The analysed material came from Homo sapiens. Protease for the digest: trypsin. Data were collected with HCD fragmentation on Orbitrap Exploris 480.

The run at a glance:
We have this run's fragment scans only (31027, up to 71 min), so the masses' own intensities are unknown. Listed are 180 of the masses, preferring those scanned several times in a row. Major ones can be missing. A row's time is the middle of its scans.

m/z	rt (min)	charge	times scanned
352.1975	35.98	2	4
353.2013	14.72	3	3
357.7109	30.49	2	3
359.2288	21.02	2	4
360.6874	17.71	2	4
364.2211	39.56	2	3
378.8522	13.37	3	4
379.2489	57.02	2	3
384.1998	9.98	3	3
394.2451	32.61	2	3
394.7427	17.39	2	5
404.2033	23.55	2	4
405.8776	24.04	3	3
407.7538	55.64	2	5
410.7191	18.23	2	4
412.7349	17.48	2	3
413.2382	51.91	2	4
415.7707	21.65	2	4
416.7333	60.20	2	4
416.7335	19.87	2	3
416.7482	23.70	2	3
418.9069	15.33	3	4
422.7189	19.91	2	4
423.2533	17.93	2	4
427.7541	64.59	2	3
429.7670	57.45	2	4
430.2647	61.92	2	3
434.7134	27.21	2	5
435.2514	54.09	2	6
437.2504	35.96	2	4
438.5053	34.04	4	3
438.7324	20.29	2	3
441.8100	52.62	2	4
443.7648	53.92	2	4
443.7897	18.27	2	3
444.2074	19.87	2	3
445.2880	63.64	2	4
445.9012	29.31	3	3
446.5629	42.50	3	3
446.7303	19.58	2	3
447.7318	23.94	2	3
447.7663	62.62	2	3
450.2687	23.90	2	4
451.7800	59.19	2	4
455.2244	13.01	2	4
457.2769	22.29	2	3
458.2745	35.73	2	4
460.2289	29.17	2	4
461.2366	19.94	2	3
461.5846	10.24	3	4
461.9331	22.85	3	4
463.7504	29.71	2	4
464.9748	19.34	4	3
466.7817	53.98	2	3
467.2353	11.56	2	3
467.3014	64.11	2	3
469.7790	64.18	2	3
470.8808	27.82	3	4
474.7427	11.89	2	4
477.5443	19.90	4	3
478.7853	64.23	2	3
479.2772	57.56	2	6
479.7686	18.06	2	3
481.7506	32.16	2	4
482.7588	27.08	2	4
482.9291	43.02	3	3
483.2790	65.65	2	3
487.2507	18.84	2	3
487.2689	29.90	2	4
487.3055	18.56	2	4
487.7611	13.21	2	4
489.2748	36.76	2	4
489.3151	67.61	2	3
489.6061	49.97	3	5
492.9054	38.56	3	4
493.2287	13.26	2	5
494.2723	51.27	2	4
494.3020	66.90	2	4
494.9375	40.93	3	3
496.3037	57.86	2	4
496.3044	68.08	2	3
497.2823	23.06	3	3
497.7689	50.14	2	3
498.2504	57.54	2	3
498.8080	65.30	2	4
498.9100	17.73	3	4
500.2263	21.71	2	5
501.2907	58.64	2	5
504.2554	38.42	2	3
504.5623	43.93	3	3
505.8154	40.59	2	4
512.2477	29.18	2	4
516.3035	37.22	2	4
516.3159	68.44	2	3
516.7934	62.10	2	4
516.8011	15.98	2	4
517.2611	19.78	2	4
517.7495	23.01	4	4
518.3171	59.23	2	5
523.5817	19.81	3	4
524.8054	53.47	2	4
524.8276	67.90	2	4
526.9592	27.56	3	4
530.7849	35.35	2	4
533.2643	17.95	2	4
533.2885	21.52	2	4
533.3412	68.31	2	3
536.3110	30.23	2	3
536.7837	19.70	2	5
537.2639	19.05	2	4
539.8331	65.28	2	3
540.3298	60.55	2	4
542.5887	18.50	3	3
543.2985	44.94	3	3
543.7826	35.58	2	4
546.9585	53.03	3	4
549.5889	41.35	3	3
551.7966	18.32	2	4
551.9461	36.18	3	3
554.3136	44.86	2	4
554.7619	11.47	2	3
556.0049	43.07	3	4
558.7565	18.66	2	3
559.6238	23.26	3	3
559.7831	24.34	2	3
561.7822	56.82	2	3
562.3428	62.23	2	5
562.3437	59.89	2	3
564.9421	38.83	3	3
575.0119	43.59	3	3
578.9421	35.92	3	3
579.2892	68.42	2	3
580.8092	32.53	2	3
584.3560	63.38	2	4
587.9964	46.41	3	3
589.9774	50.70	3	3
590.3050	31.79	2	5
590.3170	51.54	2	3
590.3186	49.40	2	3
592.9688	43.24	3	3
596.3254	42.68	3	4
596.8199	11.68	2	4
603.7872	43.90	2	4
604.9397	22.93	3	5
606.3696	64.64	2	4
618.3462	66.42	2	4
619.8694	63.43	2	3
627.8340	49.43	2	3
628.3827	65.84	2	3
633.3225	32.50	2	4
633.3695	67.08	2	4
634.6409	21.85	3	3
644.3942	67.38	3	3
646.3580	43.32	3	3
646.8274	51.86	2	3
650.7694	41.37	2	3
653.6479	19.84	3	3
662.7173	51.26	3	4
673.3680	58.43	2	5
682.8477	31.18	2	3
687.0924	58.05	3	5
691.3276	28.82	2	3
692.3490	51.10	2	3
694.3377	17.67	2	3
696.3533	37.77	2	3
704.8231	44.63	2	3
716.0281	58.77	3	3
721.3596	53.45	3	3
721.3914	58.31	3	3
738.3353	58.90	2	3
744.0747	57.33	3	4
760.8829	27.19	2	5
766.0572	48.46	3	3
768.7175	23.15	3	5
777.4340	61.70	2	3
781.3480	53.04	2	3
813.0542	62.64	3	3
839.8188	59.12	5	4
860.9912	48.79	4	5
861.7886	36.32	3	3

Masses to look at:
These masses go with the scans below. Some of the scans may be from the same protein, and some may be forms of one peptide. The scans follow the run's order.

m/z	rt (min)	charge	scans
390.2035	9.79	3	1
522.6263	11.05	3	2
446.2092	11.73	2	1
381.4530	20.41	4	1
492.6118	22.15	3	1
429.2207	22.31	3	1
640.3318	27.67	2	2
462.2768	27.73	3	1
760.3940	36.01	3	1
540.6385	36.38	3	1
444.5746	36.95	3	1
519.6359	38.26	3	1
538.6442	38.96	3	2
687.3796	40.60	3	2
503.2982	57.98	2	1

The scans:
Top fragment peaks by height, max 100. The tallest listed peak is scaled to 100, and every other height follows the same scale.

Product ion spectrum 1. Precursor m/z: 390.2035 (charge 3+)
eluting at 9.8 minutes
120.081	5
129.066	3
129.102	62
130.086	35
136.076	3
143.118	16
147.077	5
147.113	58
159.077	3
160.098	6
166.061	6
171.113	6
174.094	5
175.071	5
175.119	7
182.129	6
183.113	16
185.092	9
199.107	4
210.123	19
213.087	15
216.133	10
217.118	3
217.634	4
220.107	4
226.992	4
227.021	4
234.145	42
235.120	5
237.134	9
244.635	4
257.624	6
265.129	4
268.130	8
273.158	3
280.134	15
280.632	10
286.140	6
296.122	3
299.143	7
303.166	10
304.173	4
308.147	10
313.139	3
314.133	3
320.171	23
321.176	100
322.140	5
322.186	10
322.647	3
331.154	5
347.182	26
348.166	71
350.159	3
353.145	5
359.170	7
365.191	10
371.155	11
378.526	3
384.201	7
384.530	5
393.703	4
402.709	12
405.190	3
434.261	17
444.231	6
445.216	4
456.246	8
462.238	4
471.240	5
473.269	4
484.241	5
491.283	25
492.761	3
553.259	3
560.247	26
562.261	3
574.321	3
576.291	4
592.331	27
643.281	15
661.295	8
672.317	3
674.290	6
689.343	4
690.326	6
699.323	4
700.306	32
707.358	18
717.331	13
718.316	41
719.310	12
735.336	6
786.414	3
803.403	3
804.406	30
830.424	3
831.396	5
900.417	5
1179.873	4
Fragment matches: 147.113 -> y1 +K; 234.145 -> y2 +S; 321.176 -> y3 +S; 434.261 -> y4 +I; 217.634 -> y4²⁺; 491.283 -> y5 +G; 592.331 -> y6 +T; 707.358 -> y7 +D; 804.406 -> y8 +P; 402.709 -> y8²⁺; 471.240 -> y9²⁺ +H; 365.191 -> b3 +QVH; 735.336 -> b7; 129.102 -> y1-H2O; 130.086 -> y1-NH3; 216.133 -> y2-H2O; 217.118 -> y2-NH3; 303.166 -> y3-H2O; 473.269 -> y5-H2O; 574.321 -> y6-H2O; 689.343 -> y7-H2O; 690.326 -> y7-NH3; 393.703 -> y8-H2O²⁺; 210.123 -> b2-H2O; 347.182 -> b3-H2O; 348.166 -> b3-NH3; 174.094 -> b3-H2O²⁺; 444.231 -> b4-H2O; 445.216 -> b4-NH3; 560.247 -> b5-NH3; 280.134 -> b5-H2O²⁺; 661.295 -> b6-NH3; 331.154 -> b6-NH3²⁺; 717.331 -> b7-H2O; 718.316 -> b7-NH3; 359.170 -> b7-H2O²⁺; 830.424 -> b8-H2O; 831.396 -> b8-NH3; 384.201 -> parent-H2O³⁺; 384.530 -> parent-NH3³⁺; 143.118 -> GI-CO internal; 147.077 -> SS-CO internal; 159.077 -> TG internal; 171.113 -> GI internal; 175.071 -> SS internal; 185.092 -> PD-CO internal; 213.087 -> PD internal; 235.120 -> HP internal; 237.134 -> VH internal; 296.122 -> PDT-H2O internal; 314.133 -> PDT internal; 371.155 -> PDTG internal; 484.241 -> PDTGI internal
Top hit: QVHPDTGISSK
Certainty: high, 99%
Lower-ranked matches: none found
Protein: Histone H2B type 1-J (H2BC11, P06899) (or a close relative)

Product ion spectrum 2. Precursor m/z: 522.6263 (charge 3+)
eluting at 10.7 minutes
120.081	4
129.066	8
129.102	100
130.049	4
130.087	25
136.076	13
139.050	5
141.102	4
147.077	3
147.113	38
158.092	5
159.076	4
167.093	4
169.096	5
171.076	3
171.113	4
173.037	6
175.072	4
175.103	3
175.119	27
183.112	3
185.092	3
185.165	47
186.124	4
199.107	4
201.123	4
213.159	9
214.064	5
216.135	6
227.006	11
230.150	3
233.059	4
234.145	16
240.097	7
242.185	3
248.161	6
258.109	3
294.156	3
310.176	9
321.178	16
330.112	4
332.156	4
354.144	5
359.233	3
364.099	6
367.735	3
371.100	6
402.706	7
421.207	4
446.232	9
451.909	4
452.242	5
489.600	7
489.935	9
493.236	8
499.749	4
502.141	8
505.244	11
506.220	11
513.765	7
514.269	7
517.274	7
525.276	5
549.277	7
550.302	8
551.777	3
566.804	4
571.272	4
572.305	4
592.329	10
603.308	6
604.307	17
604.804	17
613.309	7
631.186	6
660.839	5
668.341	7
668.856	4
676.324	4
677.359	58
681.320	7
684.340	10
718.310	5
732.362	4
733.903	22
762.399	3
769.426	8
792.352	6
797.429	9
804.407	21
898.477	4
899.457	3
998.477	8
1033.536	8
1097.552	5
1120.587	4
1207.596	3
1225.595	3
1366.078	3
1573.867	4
Relative to scan 1, the neutral mass is about 397.27 Da heavier. Recurring here: scan 1's y1, y2, y3, y6, y8 and y8²⁺.
Fragment matches: 147.113 -> y1 +K; 234.145 -> y2 +S; 321.178 -> y3 +S; 592.329 -> y6 +TGI; 804.407 -> y8 +PD; 402.706 -> y8²⁺; 998.477 -> y9 +H(cam); 499.749 -> y9²⁺; 1097.552 -> y10 +V; 549.277 -> y10²⁺; 1225.595 -> y11 +Q; 613.309 -> y11²⁺; 677.359 -> y12²⁺ +K; 451.909 -> y12³⁺; 733.903 -> y13²⁺ +L; 489.600 -> y13³⁺; 213.159 -> b2 +VL; 566.804 -> b10²⁺; 129.102 -> y1-H2O; 130.087 -> y1-NH3; 216.135 -> y2-H2O; 1207.596 -> y11-H2O; 604.307 -> y11-H2O²⁺; 604.804 -> y11-NH3²⁺; 668.856 -> y12-NH3²⁺; 185.165 -> a2; 571.272 -> PDTGIS internal; 452.242 -> y12³⁺ 13C; 489.935 -> y13³⁺ 13C
Top hit: VLKQVH(cam)PDTGISSK
Certainty: fairly high, 90%
Lower-ranked matches: none found
Protein: Histone H2B type 1-J (H2BC11, P06899) (or a close relative)

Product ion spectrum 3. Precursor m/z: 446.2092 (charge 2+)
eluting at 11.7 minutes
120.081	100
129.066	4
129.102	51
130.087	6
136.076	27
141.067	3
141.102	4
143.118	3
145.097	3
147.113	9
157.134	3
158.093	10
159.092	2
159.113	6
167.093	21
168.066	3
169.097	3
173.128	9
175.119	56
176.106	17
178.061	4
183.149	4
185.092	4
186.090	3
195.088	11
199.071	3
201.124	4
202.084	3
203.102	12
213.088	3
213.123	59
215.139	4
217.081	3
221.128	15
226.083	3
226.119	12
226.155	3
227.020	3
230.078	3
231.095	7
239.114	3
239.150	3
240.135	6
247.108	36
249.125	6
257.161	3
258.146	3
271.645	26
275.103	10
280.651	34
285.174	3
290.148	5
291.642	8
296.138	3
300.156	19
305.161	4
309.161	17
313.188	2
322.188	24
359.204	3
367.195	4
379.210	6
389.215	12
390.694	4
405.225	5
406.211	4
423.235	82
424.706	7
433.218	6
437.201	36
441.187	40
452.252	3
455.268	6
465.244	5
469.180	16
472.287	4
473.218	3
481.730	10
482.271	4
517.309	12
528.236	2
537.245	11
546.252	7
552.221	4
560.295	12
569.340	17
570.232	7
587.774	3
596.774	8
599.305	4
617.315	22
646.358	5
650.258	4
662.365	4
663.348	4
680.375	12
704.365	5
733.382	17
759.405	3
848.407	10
Fragment matches: 175.119 -> y1 +R; 322.188 -> y2 +F; 423.235 -> y3 +T; 560.295 -> y4 +H; 280.651 -> y4²⁺; 617.315 -> y5 +G; 309.161 -> y5²⁺; 390.694 -> y6²⁺ +Y; 275.103 -> b2 +(pyro)-EY; 469.180 -> b4 +GH; 570.232 -> b5 +T; 158.093 -> y1-NH3; 305.161 -> y2-NH3; 405.225 -> y3-H2O; 406.211 -> y3-NH3; 271.645 -> y4-H2O²⁺; 599.305 -> y5-H2O; 300.156 -> y5-H2O²⁺; 552.221 -> b5-H2O; 247.108 -> a2; 441.187 -> a4; 437.201 -> parent-H2O²⁺; 167.093 -> GH-CO internal; 195.088 -> GH internal; 221.128 -> TF-CO internal; 239.114 -> HT internal; 249.125 -> TF internal; 296.138 -> GHT internal; 120.081 -> immonium F; 136.076 -> immonium Y
Top hit: (pyro)-EYGHTFR
Certainty: fairly high, 90%
Lower-ranked matches: none found
Protein: Small ribosomal subunit protein mS39 (PTCD3, Q96EY7)

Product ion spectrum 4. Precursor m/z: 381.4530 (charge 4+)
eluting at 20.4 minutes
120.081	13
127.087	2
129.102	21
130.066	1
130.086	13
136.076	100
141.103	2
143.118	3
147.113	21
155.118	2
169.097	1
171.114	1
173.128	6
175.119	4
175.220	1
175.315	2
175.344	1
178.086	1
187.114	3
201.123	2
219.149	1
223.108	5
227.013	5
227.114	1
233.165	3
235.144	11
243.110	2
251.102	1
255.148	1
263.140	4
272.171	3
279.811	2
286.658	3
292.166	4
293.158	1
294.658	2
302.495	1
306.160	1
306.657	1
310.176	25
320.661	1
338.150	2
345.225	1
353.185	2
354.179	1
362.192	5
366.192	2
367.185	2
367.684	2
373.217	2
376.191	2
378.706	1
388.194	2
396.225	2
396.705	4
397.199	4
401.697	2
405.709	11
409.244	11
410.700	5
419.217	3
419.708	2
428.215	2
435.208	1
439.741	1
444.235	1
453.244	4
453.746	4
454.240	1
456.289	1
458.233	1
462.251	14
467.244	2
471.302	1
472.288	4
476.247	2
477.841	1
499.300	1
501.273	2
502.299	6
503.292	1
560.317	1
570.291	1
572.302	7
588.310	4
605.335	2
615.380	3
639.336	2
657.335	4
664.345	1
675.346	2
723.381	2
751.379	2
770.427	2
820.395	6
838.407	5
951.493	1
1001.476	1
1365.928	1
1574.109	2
Fragment matches: 147.113 -> y1 +K; 310.176 -> y2 +Y; 409.244 -> y3 +V; 572.302 -> y4 +Y; 286.658 -> y4²⁺; 501.273 -> b4; 588.310 -> b5 +S; 294.658 -> b5²⁺; 751.379 -> b6 +Y; 376.191 -> b6²⁺; 838.407 -> b7 +S; 419.708 -> b7²⁺; 951.493 -> b8 +I; 476.247 -> b8²⁺; 129.102 -> y1-H2O; 130.086 -> y1-NH3; 292.166 -> y2-H2O; 227.114 -> b2-NH3; 367.185 -> b6-H2O²⁺; 820.395 -> b7-H2O; 410.700 -> b7-H2O²⁺; 467.244 -> b8-H2O²⁺; 560.317 -> a5; 723.381 -> a6; 173.128 -> SI-CO internal; 201.123 -> SI internal; 223.108 -> SY-CO internal; 235.144 -> YV-CO internal; 251.102 -> SY internal; 263.140 -> YV internal; 136.076 -> immonium Y
Top hit: SRKESYSIYVYK
Certainty: high, 99%
Lower-ranked matches: none found
Protein: Histone H2B type 1-J (H2BC11, P06899) (or a close relative)

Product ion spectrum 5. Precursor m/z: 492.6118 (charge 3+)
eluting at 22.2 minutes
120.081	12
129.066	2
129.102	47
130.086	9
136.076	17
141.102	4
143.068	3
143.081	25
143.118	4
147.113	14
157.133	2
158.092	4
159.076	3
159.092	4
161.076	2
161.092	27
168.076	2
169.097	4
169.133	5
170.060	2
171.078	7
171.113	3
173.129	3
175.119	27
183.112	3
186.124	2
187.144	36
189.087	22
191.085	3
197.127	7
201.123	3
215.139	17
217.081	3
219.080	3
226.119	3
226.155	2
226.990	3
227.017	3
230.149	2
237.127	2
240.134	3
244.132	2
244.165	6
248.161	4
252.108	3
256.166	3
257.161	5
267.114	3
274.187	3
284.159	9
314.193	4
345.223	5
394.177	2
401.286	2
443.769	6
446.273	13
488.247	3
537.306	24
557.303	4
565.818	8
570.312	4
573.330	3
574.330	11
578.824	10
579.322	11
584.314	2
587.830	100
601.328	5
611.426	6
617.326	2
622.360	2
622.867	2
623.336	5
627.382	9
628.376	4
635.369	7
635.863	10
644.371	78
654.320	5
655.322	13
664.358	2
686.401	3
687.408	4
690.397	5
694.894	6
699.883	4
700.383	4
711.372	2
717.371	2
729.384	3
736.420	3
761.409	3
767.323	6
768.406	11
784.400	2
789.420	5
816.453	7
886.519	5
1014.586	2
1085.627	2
Fragment matches: 175.119 -> y1 +R; 274.187 -> y2 +V; 345.223 -> y3 +A; 446.273 -> y4 +T; 574.330 -> y5 +Q; 687.408 -> y6 +I; 816.453 -> y7 +E; 537.306 -> y9²⁺ +SR(me); 587.830 -> y10²⁺ +T; 644.371 -> y11²⁺ +I; 694.894 -> y12²⁺ +T; 189.087 -> b2 +ST; 158.092 -> y1-NH3; 257.161 -> y2-NH3; 557.303 -> y5-NH3; 578.824 -> y10-H2O²⁺; 579.322 -> y10-NH3²⁺; 635.369 -> y11-H2O²⁺; 635.863 -> y11-NH3²⁺; 171.078 -> b2-H2O; 284.159 -> b3-H2O; 161.092 -> a2; 143.118 -> AV-CO internal; 171.113 -> AV internal; 187.144 -> TI-CO internal; 197.127 -> TI-H2O internal; 215.139 -> TI internal; 488.247 -> TSR(me)E internal
Top hit: STITSR(me)EIQTAVR
Certainty: fairly high, 85%
Lower-ranked matches: none found
Protein: Histone H2B type 1-J (H2BC11, P06899) (or a close relative)

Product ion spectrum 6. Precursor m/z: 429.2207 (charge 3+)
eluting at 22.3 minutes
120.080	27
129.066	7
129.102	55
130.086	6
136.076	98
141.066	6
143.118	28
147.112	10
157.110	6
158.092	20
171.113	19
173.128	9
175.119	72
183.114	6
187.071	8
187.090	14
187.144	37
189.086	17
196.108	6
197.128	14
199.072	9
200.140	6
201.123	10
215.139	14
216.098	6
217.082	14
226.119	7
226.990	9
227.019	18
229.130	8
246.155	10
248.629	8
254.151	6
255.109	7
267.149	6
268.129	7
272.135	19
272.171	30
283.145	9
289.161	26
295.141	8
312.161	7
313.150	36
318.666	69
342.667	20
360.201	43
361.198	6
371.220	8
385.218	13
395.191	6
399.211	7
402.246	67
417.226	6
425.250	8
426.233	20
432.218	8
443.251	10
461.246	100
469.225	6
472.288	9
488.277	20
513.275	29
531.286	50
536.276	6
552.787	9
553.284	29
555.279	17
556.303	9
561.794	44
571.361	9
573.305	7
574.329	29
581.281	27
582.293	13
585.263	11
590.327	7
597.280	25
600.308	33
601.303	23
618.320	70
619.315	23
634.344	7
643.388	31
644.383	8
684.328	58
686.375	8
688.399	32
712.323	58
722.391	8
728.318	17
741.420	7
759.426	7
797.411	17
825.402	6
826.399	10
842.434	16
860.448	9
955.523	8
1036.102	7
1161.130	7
Fragment matches: 175.119 -> y1 +R; 246.155 -> y2 +A; 360.201 -> y3 +N; 461.246 -> y4 +T; 574.329 -> y5 +L; 561.794 -> y10²⁺; 581.281 -> b5; 712.323 -> b6 +M; 825.402 -> b7 +L; 157.110 -> y1-H2O; 158.092 -> y1-NH3; 229.130 -> y2-NH3; 552.787 -> y10-H2O²⁺; 553.284 -> y10-NH3²⁺; 283.145 -> a2; 684.328 -> a6; 797.411 -> a7; 361.198 -> FRG internal; 120.080 -> immonium F; 136.076 -> immonium Y
Top hit: YFRGGMLTNAR
Certainty: high, 99%
Lower-ranked matches: none found
Protein: Small ribosomal subunit protein uS2m (MRPS2, Q9Y399)

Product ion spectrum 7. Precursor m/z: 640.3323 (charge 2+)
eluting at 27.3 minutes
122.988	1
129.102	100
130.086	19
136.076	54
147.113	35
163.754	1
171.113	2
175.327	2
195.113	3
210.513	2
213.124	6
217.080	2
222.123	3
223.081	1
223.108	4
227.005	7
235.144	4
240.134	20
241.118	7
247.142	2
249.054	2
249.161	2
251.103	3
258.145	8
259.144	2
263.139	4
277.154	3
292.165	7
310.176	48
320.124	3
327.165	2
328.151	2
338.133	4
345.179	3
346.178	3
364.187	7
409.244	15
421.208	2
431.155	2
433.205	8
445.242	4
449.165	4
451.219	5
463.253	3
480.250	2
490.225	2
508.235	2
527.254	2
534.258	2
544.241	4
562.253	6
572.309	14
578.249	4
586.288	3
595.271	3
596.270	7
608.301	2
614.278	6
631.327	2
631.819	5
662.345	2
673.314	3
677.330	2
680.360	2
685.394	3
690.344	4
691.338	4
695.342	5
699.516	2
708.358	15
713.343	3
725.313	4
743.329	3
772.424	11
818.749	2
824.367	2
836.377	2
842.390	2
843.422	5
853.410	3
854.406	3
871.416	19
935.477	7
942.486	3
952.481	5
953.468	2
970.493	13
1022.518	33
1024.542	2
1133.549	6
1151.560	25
Against scan 4, this peptide measures about 243.13 Da lighter. Shared peaks include that scan's y1, y2, y3 and y4. Shifted by that mass: scan 4's b4 to 258.145 (b2 here), b5 to 345.179 (b3 here), b6 to 508.235 (b4 here), b7 to 595.271 (b5 here), b8 to 708.358 (b6 here).
Fragment matches: 147.113 -> y1 +K; 310.176 -> y2 +Y; 409.244 -> y3 +V; 572.309 -> y4 +Y; 685.394 -> y5 +I; 772.424 -> y6 +S; 1022.518 -> y8 +SY; 1151.560 -> y9 +E; 258.145 -> b2 +KE; 345.179 -> b3 +S; 508.235 -> b4 +Y; 595.271 -> b5 +S; 708.358 -> b6 +I; 871.416 -> b7 +Y; 970.493 -> b8 +V; 1133.549 -> b9 +Y; 129.102 -> y1-H2O; 130.086 -> y1-NH3; 292.165 -> y2-H2O; 240.134 -> b2-H2O; 241.118 -> b2-NH3; 327.165 -> b3-H2O; 328.151 -> b3-NH3; 490.225 -> b4-H2O; 578.249 -> b5-NH3; 690.344 -> b6-H2O; 853.410 -> b7-H2O; 952.481 -> b8-H2O; 953.468 -> b8-NH3; 680.360 -> a6; 843.422 -> a7; 942.486 -> a8; 631.327 -> parent-H2O²⁺; 631.819 -> parent-NH3²⁺; 217.080 -> ES internal; 223.108 -> SY-CO internal; 235.144 -> YV-CO internal; 249.161 -> IY-CO internal; 251.103 -> SY internal; 263.139 -> YV internal; 277.154 -> IY internal; 320.124 -> SYS-H2O internal; 338.133 -> SYS internal; 346.178 -> YSI-H2O internal; 364.187 -> YSI internal; 451.219 -> SYSI internal; 463.253 -> SIYV internal; 136.076 -> immonium Y; 854.406 -> b7-H2O 13C
Top hit: KESYSIYVYK
Certainty: high, 99%
Lower-ranked matches: none found
Protein: Histone H2B type 1-J (H2BC11, P06899) (or a close relative)

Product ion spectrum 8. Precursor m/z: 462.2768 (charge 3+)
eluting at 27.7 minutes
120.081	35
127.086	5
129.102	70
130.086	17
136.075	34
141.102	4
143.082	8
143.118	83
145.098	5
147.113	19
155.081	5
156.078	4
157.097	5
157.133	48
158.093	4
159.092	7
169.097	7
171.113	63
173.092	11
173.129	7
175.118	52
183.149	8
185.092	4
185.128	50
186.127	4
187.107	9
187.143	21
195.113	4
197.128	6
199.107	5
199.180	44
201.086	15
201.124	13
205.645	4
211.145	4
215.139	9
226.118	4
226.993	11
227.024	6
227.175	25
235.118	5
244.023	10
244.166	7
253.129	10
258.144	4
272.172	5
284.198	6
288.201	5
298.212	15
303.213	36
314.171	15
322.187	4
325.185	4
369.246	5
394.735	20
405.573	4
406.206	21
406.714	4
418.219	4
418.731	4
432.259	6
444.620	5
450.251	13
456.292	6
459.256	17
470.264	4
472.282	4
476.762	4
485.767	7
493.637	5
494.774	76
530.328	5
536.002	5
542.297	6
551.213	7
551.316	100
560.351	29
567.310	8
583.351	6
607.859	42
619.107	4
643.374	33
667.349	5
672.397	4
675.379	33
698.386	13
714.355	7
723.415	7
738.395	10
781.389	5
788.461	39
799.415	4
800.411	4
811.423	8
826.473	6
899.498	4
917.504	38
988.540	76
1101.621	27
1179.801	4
Fragment matches: 175.118 -> y1 +R; 303.213 -> y2 +K; 432.259 -> y3 +E; 560.351 -> y4 +K; 675.379 -> y5 +D; 788.461 -> y6 +L; 394.735 -> y6²⁺; 917.504 -> y7 +E; 459.256 -> y7²⁺; 988.540 -> y8 +A; 494.774 -> y8²⁺; 1101.621 -> y9 +L; 551.316 -> y9²⁺; 607.859 -> y10²⁺ +I; 405.573 -> y10³⁺; 643.374 -> y11²⁺ +A; 171.113 -> b2 +VA; 284.198 -> b3 +I; 158.093 -> y1-NH3; 899.498 -> y7-H2O; 450.251 -> y7-H2O²⁺; 485.767 -> y8-H2O²⁺; 143.118 -> a2; 157.133 -> AI-CO internal; 173.092 -> AE-CO internal; 185.128 -> AI internal; 199.180 -> IL-CO internal; 201.086 -> AE internal; 227.175 -> IL internal; 258.144 -> KE internal; 298.212 -> AIL internal; 314.171 -> LAE internal
Top hit: VAILAELDKEKR
Certainty: high, 99%
Lower-ranked matches: none found
Protein: SOSS complex subunit C (INIP, Q9NRY2)

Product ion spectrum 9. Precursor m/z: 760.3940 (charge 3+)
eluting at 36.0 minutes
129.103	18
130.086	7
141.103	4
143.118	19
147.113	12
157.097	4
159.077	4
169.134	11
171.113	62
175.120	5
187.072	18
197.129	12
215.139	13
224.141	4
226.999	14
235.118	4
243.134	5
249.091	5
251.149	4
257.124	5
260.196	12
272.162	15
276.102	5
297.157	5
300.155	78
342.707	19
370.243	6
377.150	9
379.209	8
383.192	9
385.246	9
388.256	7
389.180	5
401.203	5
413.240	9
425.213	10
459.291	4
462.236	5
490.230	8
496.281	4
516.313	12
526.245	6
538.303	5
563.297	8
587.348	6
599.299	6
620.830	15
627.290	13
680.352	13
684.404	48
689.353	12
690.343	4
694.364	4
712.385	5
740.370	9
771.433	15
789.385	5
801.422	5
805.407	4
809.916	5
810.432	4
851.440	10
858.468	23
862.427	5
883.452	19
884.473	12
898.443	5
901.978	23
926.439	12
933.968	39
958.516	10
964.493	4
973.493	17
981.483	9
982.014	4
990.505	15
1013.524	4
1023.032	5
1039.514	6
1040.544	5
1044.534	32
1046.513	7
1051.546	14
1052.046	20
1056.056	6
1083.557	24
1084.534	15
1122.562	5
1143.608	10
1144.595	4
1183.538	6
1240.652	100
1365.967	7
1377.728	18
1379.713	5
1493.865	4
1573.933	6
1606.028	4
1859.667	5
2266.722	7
Fragment matches: 147.113 -> y1 +K; 260.196 -> y2 +I; 388.256 -> y3 +Q; 459.291 -> y4 +A; 516.313 -> y5 +G; 587.348 -> y6 +A; 684.404 -> y7 +P; 342.707 -> y7²⁺; 771.433 -> y8 +S; 858.468 -> y9 +S; 973.493 -> y10 +D; 1044.534 -> y11 +A; 1143.608 -> y12 +V; 1240.652 -> y13 +P; 620.830 -> y13²⁺; 1377.728 -> y14 +H; 689.353 -> y14²⁺; 809.916 -> y16²⁺ +QL; 883.452 -> y17²⁺ +M(ox); 933.968 -> y18²⁺ +T; 990.505 -> y19²⁺ +L; 1083.557 -> y21²⁺ +GE; 171.113 -> b2 +LG; 300.155 -> b3 +E; 413.240 -> b4 +L; 789.385 -> b7 +TM(ox)Q; 1039.514 -> b9 +LH; 129.103 -> y1-H2O; 130.086 -> y1-NH3; 370.243 -> y3-H2O; 563.297 -> y12-H2O²⁺; 680.352 -> y14-H2O²⁺; 801.422 -> y16-NH3²⁺; 901.978 -> y18-CH4SO²⁺; 958.516 -> y19-CH4SO²⁺; 982.014 -> y19-NH3²⁺; 1046.513 -> y20-NH3²⁺; 1051.546 -> y21-CH4SO²⁺; 496.281 -> b5-H2O; 143.118 -> a2; 272.162 -> a3; 385.246 -> a4; 159.077 -> GE-CO internal; 169.134 -> PV-CO internal; 187.072 -> GE internal; 197.129 -> PV internal; 215.139 -> LT internal; 235.118 -> HP internal; 243.134 -> EL internal; 249.091 -> TM(ox) internal; 251.149 -> LH internal; 257.124 -> GAQ internal; 276.102 -> M(ox)Q internal; 297.157 -> PAGA internal; 377.150 -> TM(ox)Q internal; 379.209 -> QLH internal; 383.192 -> PVAD internal; 401.203 -> GELT internal; 425.213 -> PAGAQ internal; 490.230 -> LTM(ox)Q internal; 526.245 -> M(ox)QLH internal; 1052.046 -> y21-CH4SO²⁺ 13C
Top hit: LGELTM(ox)QLHPVADSSPAGAQIK
Certainty: high, 99%
Lower-ranked matches: none found
Protein: a variant or close relative of BPTF-associated chromatin complex component 1 (BACC1, Q8IXM2)

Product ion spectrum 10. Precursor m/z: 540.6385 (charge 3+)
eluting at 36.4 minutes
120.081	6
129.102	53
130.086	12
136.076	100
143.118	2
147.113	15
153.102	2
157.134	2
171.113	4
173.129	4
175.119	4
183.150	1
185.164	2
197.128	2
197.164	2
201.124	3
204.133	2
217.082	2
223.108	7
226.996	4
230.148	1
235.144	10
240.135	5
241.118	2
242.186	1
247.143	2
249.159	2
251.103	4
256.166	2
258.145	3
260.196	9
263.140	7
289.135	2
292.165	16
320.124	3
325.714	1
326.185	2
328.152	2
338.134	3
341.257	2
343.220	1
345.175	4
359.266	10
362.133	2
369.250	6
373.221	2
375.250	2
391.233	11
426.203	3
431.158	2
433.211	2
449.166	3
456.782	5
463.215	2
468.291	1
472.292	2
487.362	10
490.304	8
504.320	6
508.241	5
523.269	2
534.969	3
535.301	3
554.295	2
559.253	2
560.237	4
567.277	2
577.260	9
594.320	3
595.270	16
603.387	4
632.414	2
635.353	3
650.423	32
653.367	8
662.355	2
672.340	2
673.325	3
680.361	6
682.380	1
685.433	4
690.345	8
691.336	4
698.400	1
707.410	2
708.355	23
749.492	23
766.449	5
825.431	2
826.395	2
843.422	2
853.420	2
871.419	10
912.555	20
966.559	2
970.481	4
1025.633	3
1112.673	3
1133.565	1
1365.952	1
Against scan 7, this peptide measures about 340.24 Da heavier. Shared peaks include scan 7's b3, b4, b5, b6, b7, b8, b9 and y1. Moved by the same mass: that scan's y2 to 650.423 (y5 here), y3 to 749.492 (y6 here), y4 to 912.555 (y7 here), y5 to 1025.633 (y8 here), y6 to 1112.673 (y9 here).
Fragment matches: 147.113 -> y1 +K; 260.196 -> y2 +L; 359.266 -> y3 +V; 487.362 -> y4 +K; 650.423 -> y5 +Y; 325.714 -> y5²⁺; 749.492 -> y6 +V; 375.250 -> y6²⁺; 912.555 -> y7 +Y; 456.782 -> y7²⁺; 1025.633 -> y8 +I; 1112.673 -> y9 +S; 258.145 -> b2 +KE; 345.175 -> b3 +S; 508.241 -> b4 +Y; 595.270 -> b5 +S; 708.355 -> b6 +I; 871.419 -> b7 +Y; 970.481 -> b8 +V; 1133.565 -> b9 +Y; 567.277 -> b9²⁺; 129.102 -> y1-H2O; 130.086 -> y1-NH3; 242.186 -> y2-H2O; 341.257 -> y3-H2O; 240.135 -> b2-H2O; 241.118 -> b2-NH3; 328.152 -> b3-NH3; 577.260 -> b5-H2O; 289.135 -> b5-H2O²⁺; 690.345 -> b6-H2O; 691.336 -> b6-NH3; 853.420 -> b7-H2O; 672.340 -> b11-NH3²⁺; 230.148 -> a2; 680.361 -> a6; 843.422 -> a7; 534.969 -> parent-NH3³⁺; 173.129 -> SI-CO internal; 201.124 -> SI internal; 217.082 -> ES internal; 223.108 -> SY-CO internal; 235.144 -> YV-CO internal; 251.103 -> SY internal; 263.140 -> YV internal; 292.165 -> YK internal; 320.124 -> SYS-H2O internal; 338.134 -> SYS internal; 391.233 -> VYK internal; 426.203 -> YVY internal; 490.304 -> VYKV internal; 504.320 -> YKVL internal; 554.295 -> YVYK internal; 136.076 -> immonium Y; 535.301 -> parent-NH3³⁺ 13C
Top hit: KESYSIYVYKVLK
Certainty: high, 99%
Lower-ranked matches: none found
Protein: Histone H2B type 1-J (H2BC11, P06899) (or a close relative)

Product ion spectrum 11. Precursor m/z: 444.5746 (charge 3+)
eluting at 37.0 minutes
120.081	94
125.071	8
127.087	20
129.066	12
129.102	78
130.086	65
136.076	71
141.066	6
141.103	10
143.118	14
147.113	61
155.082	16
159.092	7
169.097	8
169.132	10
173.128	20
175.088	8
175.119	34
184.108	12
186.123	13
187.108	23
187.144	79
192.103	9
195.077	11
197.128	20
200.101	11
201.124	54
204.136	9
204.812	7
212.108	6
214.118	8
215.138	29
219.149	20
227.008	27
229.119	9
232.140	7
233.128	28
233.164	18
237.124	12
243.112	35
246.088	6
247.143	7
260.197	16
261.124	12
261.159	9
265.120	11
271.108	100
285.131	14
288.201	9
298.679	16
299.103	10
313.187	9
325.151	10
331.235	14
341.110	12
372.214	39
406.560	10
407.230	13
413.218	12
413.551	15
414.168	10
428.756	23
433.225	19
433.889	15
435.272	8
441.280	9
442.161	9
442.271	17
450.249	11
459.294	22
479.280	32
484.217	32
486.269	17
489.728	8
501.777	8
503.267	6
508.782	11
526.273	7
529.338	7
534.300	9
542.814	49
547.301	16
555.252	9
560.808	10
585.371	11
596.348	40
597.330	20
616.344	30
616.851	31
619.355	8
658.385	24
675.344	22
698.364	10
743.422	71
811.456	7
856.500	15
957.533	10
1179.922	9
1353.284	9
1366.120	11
Fragment matches: 147.113 -> y1 +K; 260.197 -> y2 +L; 331.235 -> y3 +A; 459.294 -> y4 +Q; 596.348 -> y5 +H; 298.679 -> y5²⁺; 743.422 -> y6 +F; 372.214 -> y6²⁺; 856.500 -> y7 +I; 428.756 -> y7²⁺; 479.280 -> y8²⁺ +T; 560.808 -> y9²⁺ +Y; 406.560 -> y10³⁺ +P; 129.102 -> y1-H2O; 130.086 -> y1-NH3; 441.280 -> y4-H2O; 442.271 -> y4-NH3; 195.077 -> b2-NH3; 184.108 -> a2; 313.187 -> QAL internal; 450.249 -> HQAL internal; 526.273 -> IFHQ internal; 120.081 -> immonium F; 136.076 -> immonium Y
Top hit: NPYTIFHQALK
Certainty: high, 99%
Lower-ranked matches: none found
Protein: Small ribosomal subunit protein uS7m (MRPS7, Q9Y2R9)

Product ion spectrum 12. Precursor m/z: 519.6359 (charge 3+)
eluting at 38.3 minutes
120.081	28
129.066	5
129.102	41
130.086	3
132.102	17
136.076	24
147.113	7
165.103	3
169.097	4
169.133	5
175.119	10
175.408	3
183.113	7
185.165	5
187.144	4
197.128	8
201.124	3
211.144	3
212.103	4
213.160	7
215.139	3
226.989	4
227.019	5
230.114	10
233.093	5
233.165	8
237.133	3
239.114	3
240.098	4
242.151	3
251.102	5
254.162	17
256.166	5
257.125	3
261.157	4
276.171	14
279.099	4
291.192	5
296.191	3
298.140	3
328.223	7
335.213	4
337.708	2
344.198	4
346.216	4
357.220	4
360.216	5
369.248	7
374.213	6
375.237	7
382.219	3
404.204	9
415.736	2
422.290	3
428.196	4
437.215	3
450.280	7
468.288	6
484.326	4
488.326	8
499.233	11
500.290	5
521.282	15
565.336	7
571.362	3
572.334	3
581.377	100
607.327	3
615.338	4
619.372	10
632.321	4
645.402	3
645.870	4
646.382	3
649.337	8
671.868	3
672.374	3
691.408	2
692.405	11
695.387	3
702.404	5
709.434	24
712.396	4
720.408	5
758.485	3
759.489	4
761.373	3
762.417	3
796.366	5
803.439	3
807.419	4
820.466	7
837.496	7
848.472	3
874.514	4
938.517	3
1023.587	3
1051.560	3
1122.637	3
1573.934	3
Fragment matches: 132.102 -> y1 +L; 328.223 -> y3 +PV; 484.326 -> y4 +R; 581.377 -> y5 +P; 291.192 -> y5²⁺; 709.434 -> y6 +Q; 837.496 -> y7 +Q; 276.171 -> b2 +FK; 375.237 -> b3 +V; 488.326 -> b4 +L; 619.372 -> b5 +M; 720.408 -> b6 +T; 848.472 -> b7 +Q; 615.338 -> b10²⁺ +QPR; 213.160 -> y2-H2O; 692.405 -> y6-NH3; 820.466 -> y7-NH3; 1051.560 -> y9-H2O; 702.404 -> b6-H2O; 415.736 -> b7-H2O²⁺; 344.198 -> VLM internal; 382.219 -> QPR internal; 450.280 -> PRPV internal; 120.081 -> immonium F
Top hit: FKVLMTQQPRPVL
Certainty: high, 99%
Lower-ranked matches: none found
Protein: H/ACA ribonucleoprotein complex subunit 3 (NOP10, Q9NPE3)

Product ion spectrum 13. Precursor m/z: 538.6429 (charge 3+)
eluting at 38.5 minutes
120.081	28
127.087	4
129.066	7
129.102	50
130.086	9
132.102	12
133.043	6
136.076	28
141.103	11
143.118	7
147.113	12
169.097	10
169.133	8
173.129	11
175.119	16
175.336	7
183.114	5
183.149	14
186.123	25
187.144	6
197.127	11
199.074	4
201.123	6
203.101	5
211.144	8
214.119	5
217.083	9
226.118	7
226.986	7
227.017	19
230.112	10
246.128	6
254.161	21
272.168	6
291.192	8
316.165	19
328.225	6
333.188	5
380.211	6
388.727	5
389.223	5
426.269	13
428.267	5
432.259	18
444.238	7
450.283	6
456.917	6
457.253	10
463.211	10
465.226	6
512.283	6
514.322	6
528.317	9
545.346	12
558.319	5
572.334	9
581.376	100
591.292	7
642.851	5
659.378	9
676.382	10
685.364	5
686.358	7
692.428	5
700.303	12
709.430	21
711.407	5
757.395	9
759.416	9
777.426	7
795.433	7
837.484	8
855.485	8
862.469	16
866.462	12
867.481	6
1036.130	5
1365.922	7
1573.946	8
Fragment matches: 132.102 -> y1 +L; 328.225 -> y3 +PV; 581.376 -> y5 +PR; 291.192 -> y5²⁺; 709.430 -> y6 +Q; 837.484 -> y7 +Q; 333.188 -> b2 +(cam)-FK; 432.259 -> b3 +V; 545.346 -> b4 +L; 676.382 -> b5 +M; 777.426 -> b6 +T; 389.223 -> b6²⁺; 316.165 -> b2-NH3; 528.317 -> b4-NH3; 759.416 -> b6-H2O; 380.211 -> b6-H2O²⁺; 444.238 -> b7-H2O²⁺; 450.283 -> PRPV internal; 120.081 -> immonium F
Top hit: (cam)-FKVLMTQQPRPVL
Certainty: low, 45%
Lower-ranked matches: FK(cam)VLMTQQPRPVL (very low, 30%)
Protein: H/ACA ribonucleoprotein complex subunit 3 (NOP10, Q9NPE3), if the peptide is right

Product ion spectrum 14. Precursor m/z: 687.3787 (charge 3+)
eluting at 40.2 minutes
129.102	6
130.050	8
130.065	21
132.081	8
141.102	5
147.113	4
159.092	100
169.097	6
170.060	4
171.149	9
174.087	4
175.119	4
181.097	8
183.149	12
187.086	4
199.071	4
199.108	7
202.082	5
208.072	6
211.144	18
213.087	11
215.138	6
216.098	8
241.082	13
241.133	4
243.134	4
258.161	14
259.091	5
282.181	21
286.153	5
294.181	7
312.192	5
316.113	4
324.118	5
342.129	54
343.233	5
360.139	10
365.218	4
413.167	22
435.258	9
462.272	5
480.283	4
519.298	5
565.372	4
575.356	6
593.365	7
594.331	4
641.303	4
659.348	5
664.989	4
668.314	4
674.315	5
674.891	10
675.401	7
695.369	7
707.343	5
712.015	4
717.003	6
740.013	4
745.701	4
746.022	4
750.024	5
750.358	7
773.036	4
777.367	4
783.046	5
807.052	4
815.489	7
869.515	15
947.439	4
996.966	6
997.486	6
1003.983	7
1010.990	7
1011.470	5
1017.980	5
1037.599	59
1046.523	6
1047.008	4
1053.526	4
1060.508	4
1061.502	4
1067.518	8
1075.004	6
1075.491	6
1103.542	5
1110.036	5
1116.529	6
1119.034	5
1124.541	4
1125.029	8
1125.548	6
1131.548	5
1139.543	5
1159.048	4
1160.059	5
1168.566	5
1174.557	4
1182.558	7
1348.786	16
Fragment matches: 147.113 -> y1 +K; 343.233 -> y3 +PV; 869.515 -> y8; 435.258 -> y8²⁺; 1037.599 -> y10 +PA; 519.298 -> y10²⁺; 1348.786 -> y13 +PTI; 674.891 -> y13²⁺; 815.489 -> y16²⁺ +PLA; 130.050 -> b1 +(ac)-S; 259.091 -> b2 +E; 360.139 -> b3 +T; 641.303 -> b6 +APL; 129.102 -> y1-H2O; 462.272 -> y9-NH3²⁺; 241.082 -> b2-H2O; 342.129 -> b3-H2O; 413.167 -> b4-H2O; 282.181 -> APL internal; 294.181 -> PTI-H2O internal; 312.192 -> PTI internal; 480.283 -> PLAPT internal; 593.365 -> PLAPTI internal
Top hit: (ac)-SETAPLAPTIPAPAEKTPVK
Certainty: high, 99%
Lower-ranked matches: none found
Protein: Histone H1.3 (H1-3, P16402)

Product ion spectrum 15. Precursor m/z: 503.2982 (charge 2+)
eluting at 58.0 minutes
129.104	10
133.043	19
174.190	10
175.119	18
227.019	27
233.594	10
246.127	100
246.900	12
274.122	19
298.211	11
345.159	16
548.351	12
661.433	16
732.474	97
Fragment matches: 175.119 -> y1 +R; 548.351 -> y4 +LFL; 661.433 -> y5 +I; 732.474 -> y6 +A; 274.122 -> b2 +C(cam)I; 345.159 -> b3 +A; 133.043 -> a1; 246.127 -> a2; 298.211 -> IAI internal
Top hit: C(cam)IAILFLR
Certainty: high, 99%
Lower-ranked matches: none found
Protein: Small ribosomal subunit protein mS39 (PTCD3, Q96EY7)

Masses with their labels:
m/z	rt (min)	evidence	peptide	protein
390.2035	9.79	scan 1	QVHPDTGISSK	H2BC11 (or a close relative)
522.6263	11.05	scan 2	VLKQVH(cam)PDTGISSK	H2BC11 (or a close relative)
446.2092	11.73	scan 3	(pyro)-EYGHTFR	PTCD3
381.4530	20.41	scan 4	SRKESYSIYVYK	H2BC11 (or a close relative)
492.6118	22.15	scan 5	STITSR(me)EIQTAVR	H2BC11 (or a close relative)
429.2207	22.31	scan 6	YFRGGMLTNAR	MRPS2
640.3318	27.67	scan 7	KESYSIYVYK	H2BC11 (or a close relative)
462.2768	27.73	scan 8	VAILAELDKEKR	INIP
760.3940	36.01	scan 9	LGELTM(ox)QLHPVADSSPAGAQIK	a variant or close relative of BACC1
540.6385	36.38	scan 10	KESYSIYVYKVLK	H2BC11 (or a close relative)
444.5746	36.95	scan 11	NPYTIFHQALK	MRPS7
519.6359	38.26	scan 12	FKVLMTQQPRPVL	NOP10
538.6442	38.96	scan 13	(cam)-FKVLMTQQPRPVL (only a guess)	NOP10, if the peptide is right
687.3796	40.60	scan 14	(ac)-SETAPLAPTIPAPAEKTPVK	H1-3
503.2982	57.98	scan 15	C(cam)IAILFLR	PTCD3

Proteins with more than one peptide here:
- Scans 1, 2, 4, 5, 7 and 10: 6 peptides of Histone H2B type 1-J (H2BC11, P06899). These scans cover residues 33-58 and 88-100 of its 126 residues. Each could also come from a close relative.
- Scans 3 and 15: 2 peptides of Small ribosomal subunit protein mS39 (PTCD3, Q96EY7). These scans cover residues 518-524 and 578-585 of its 689 residues.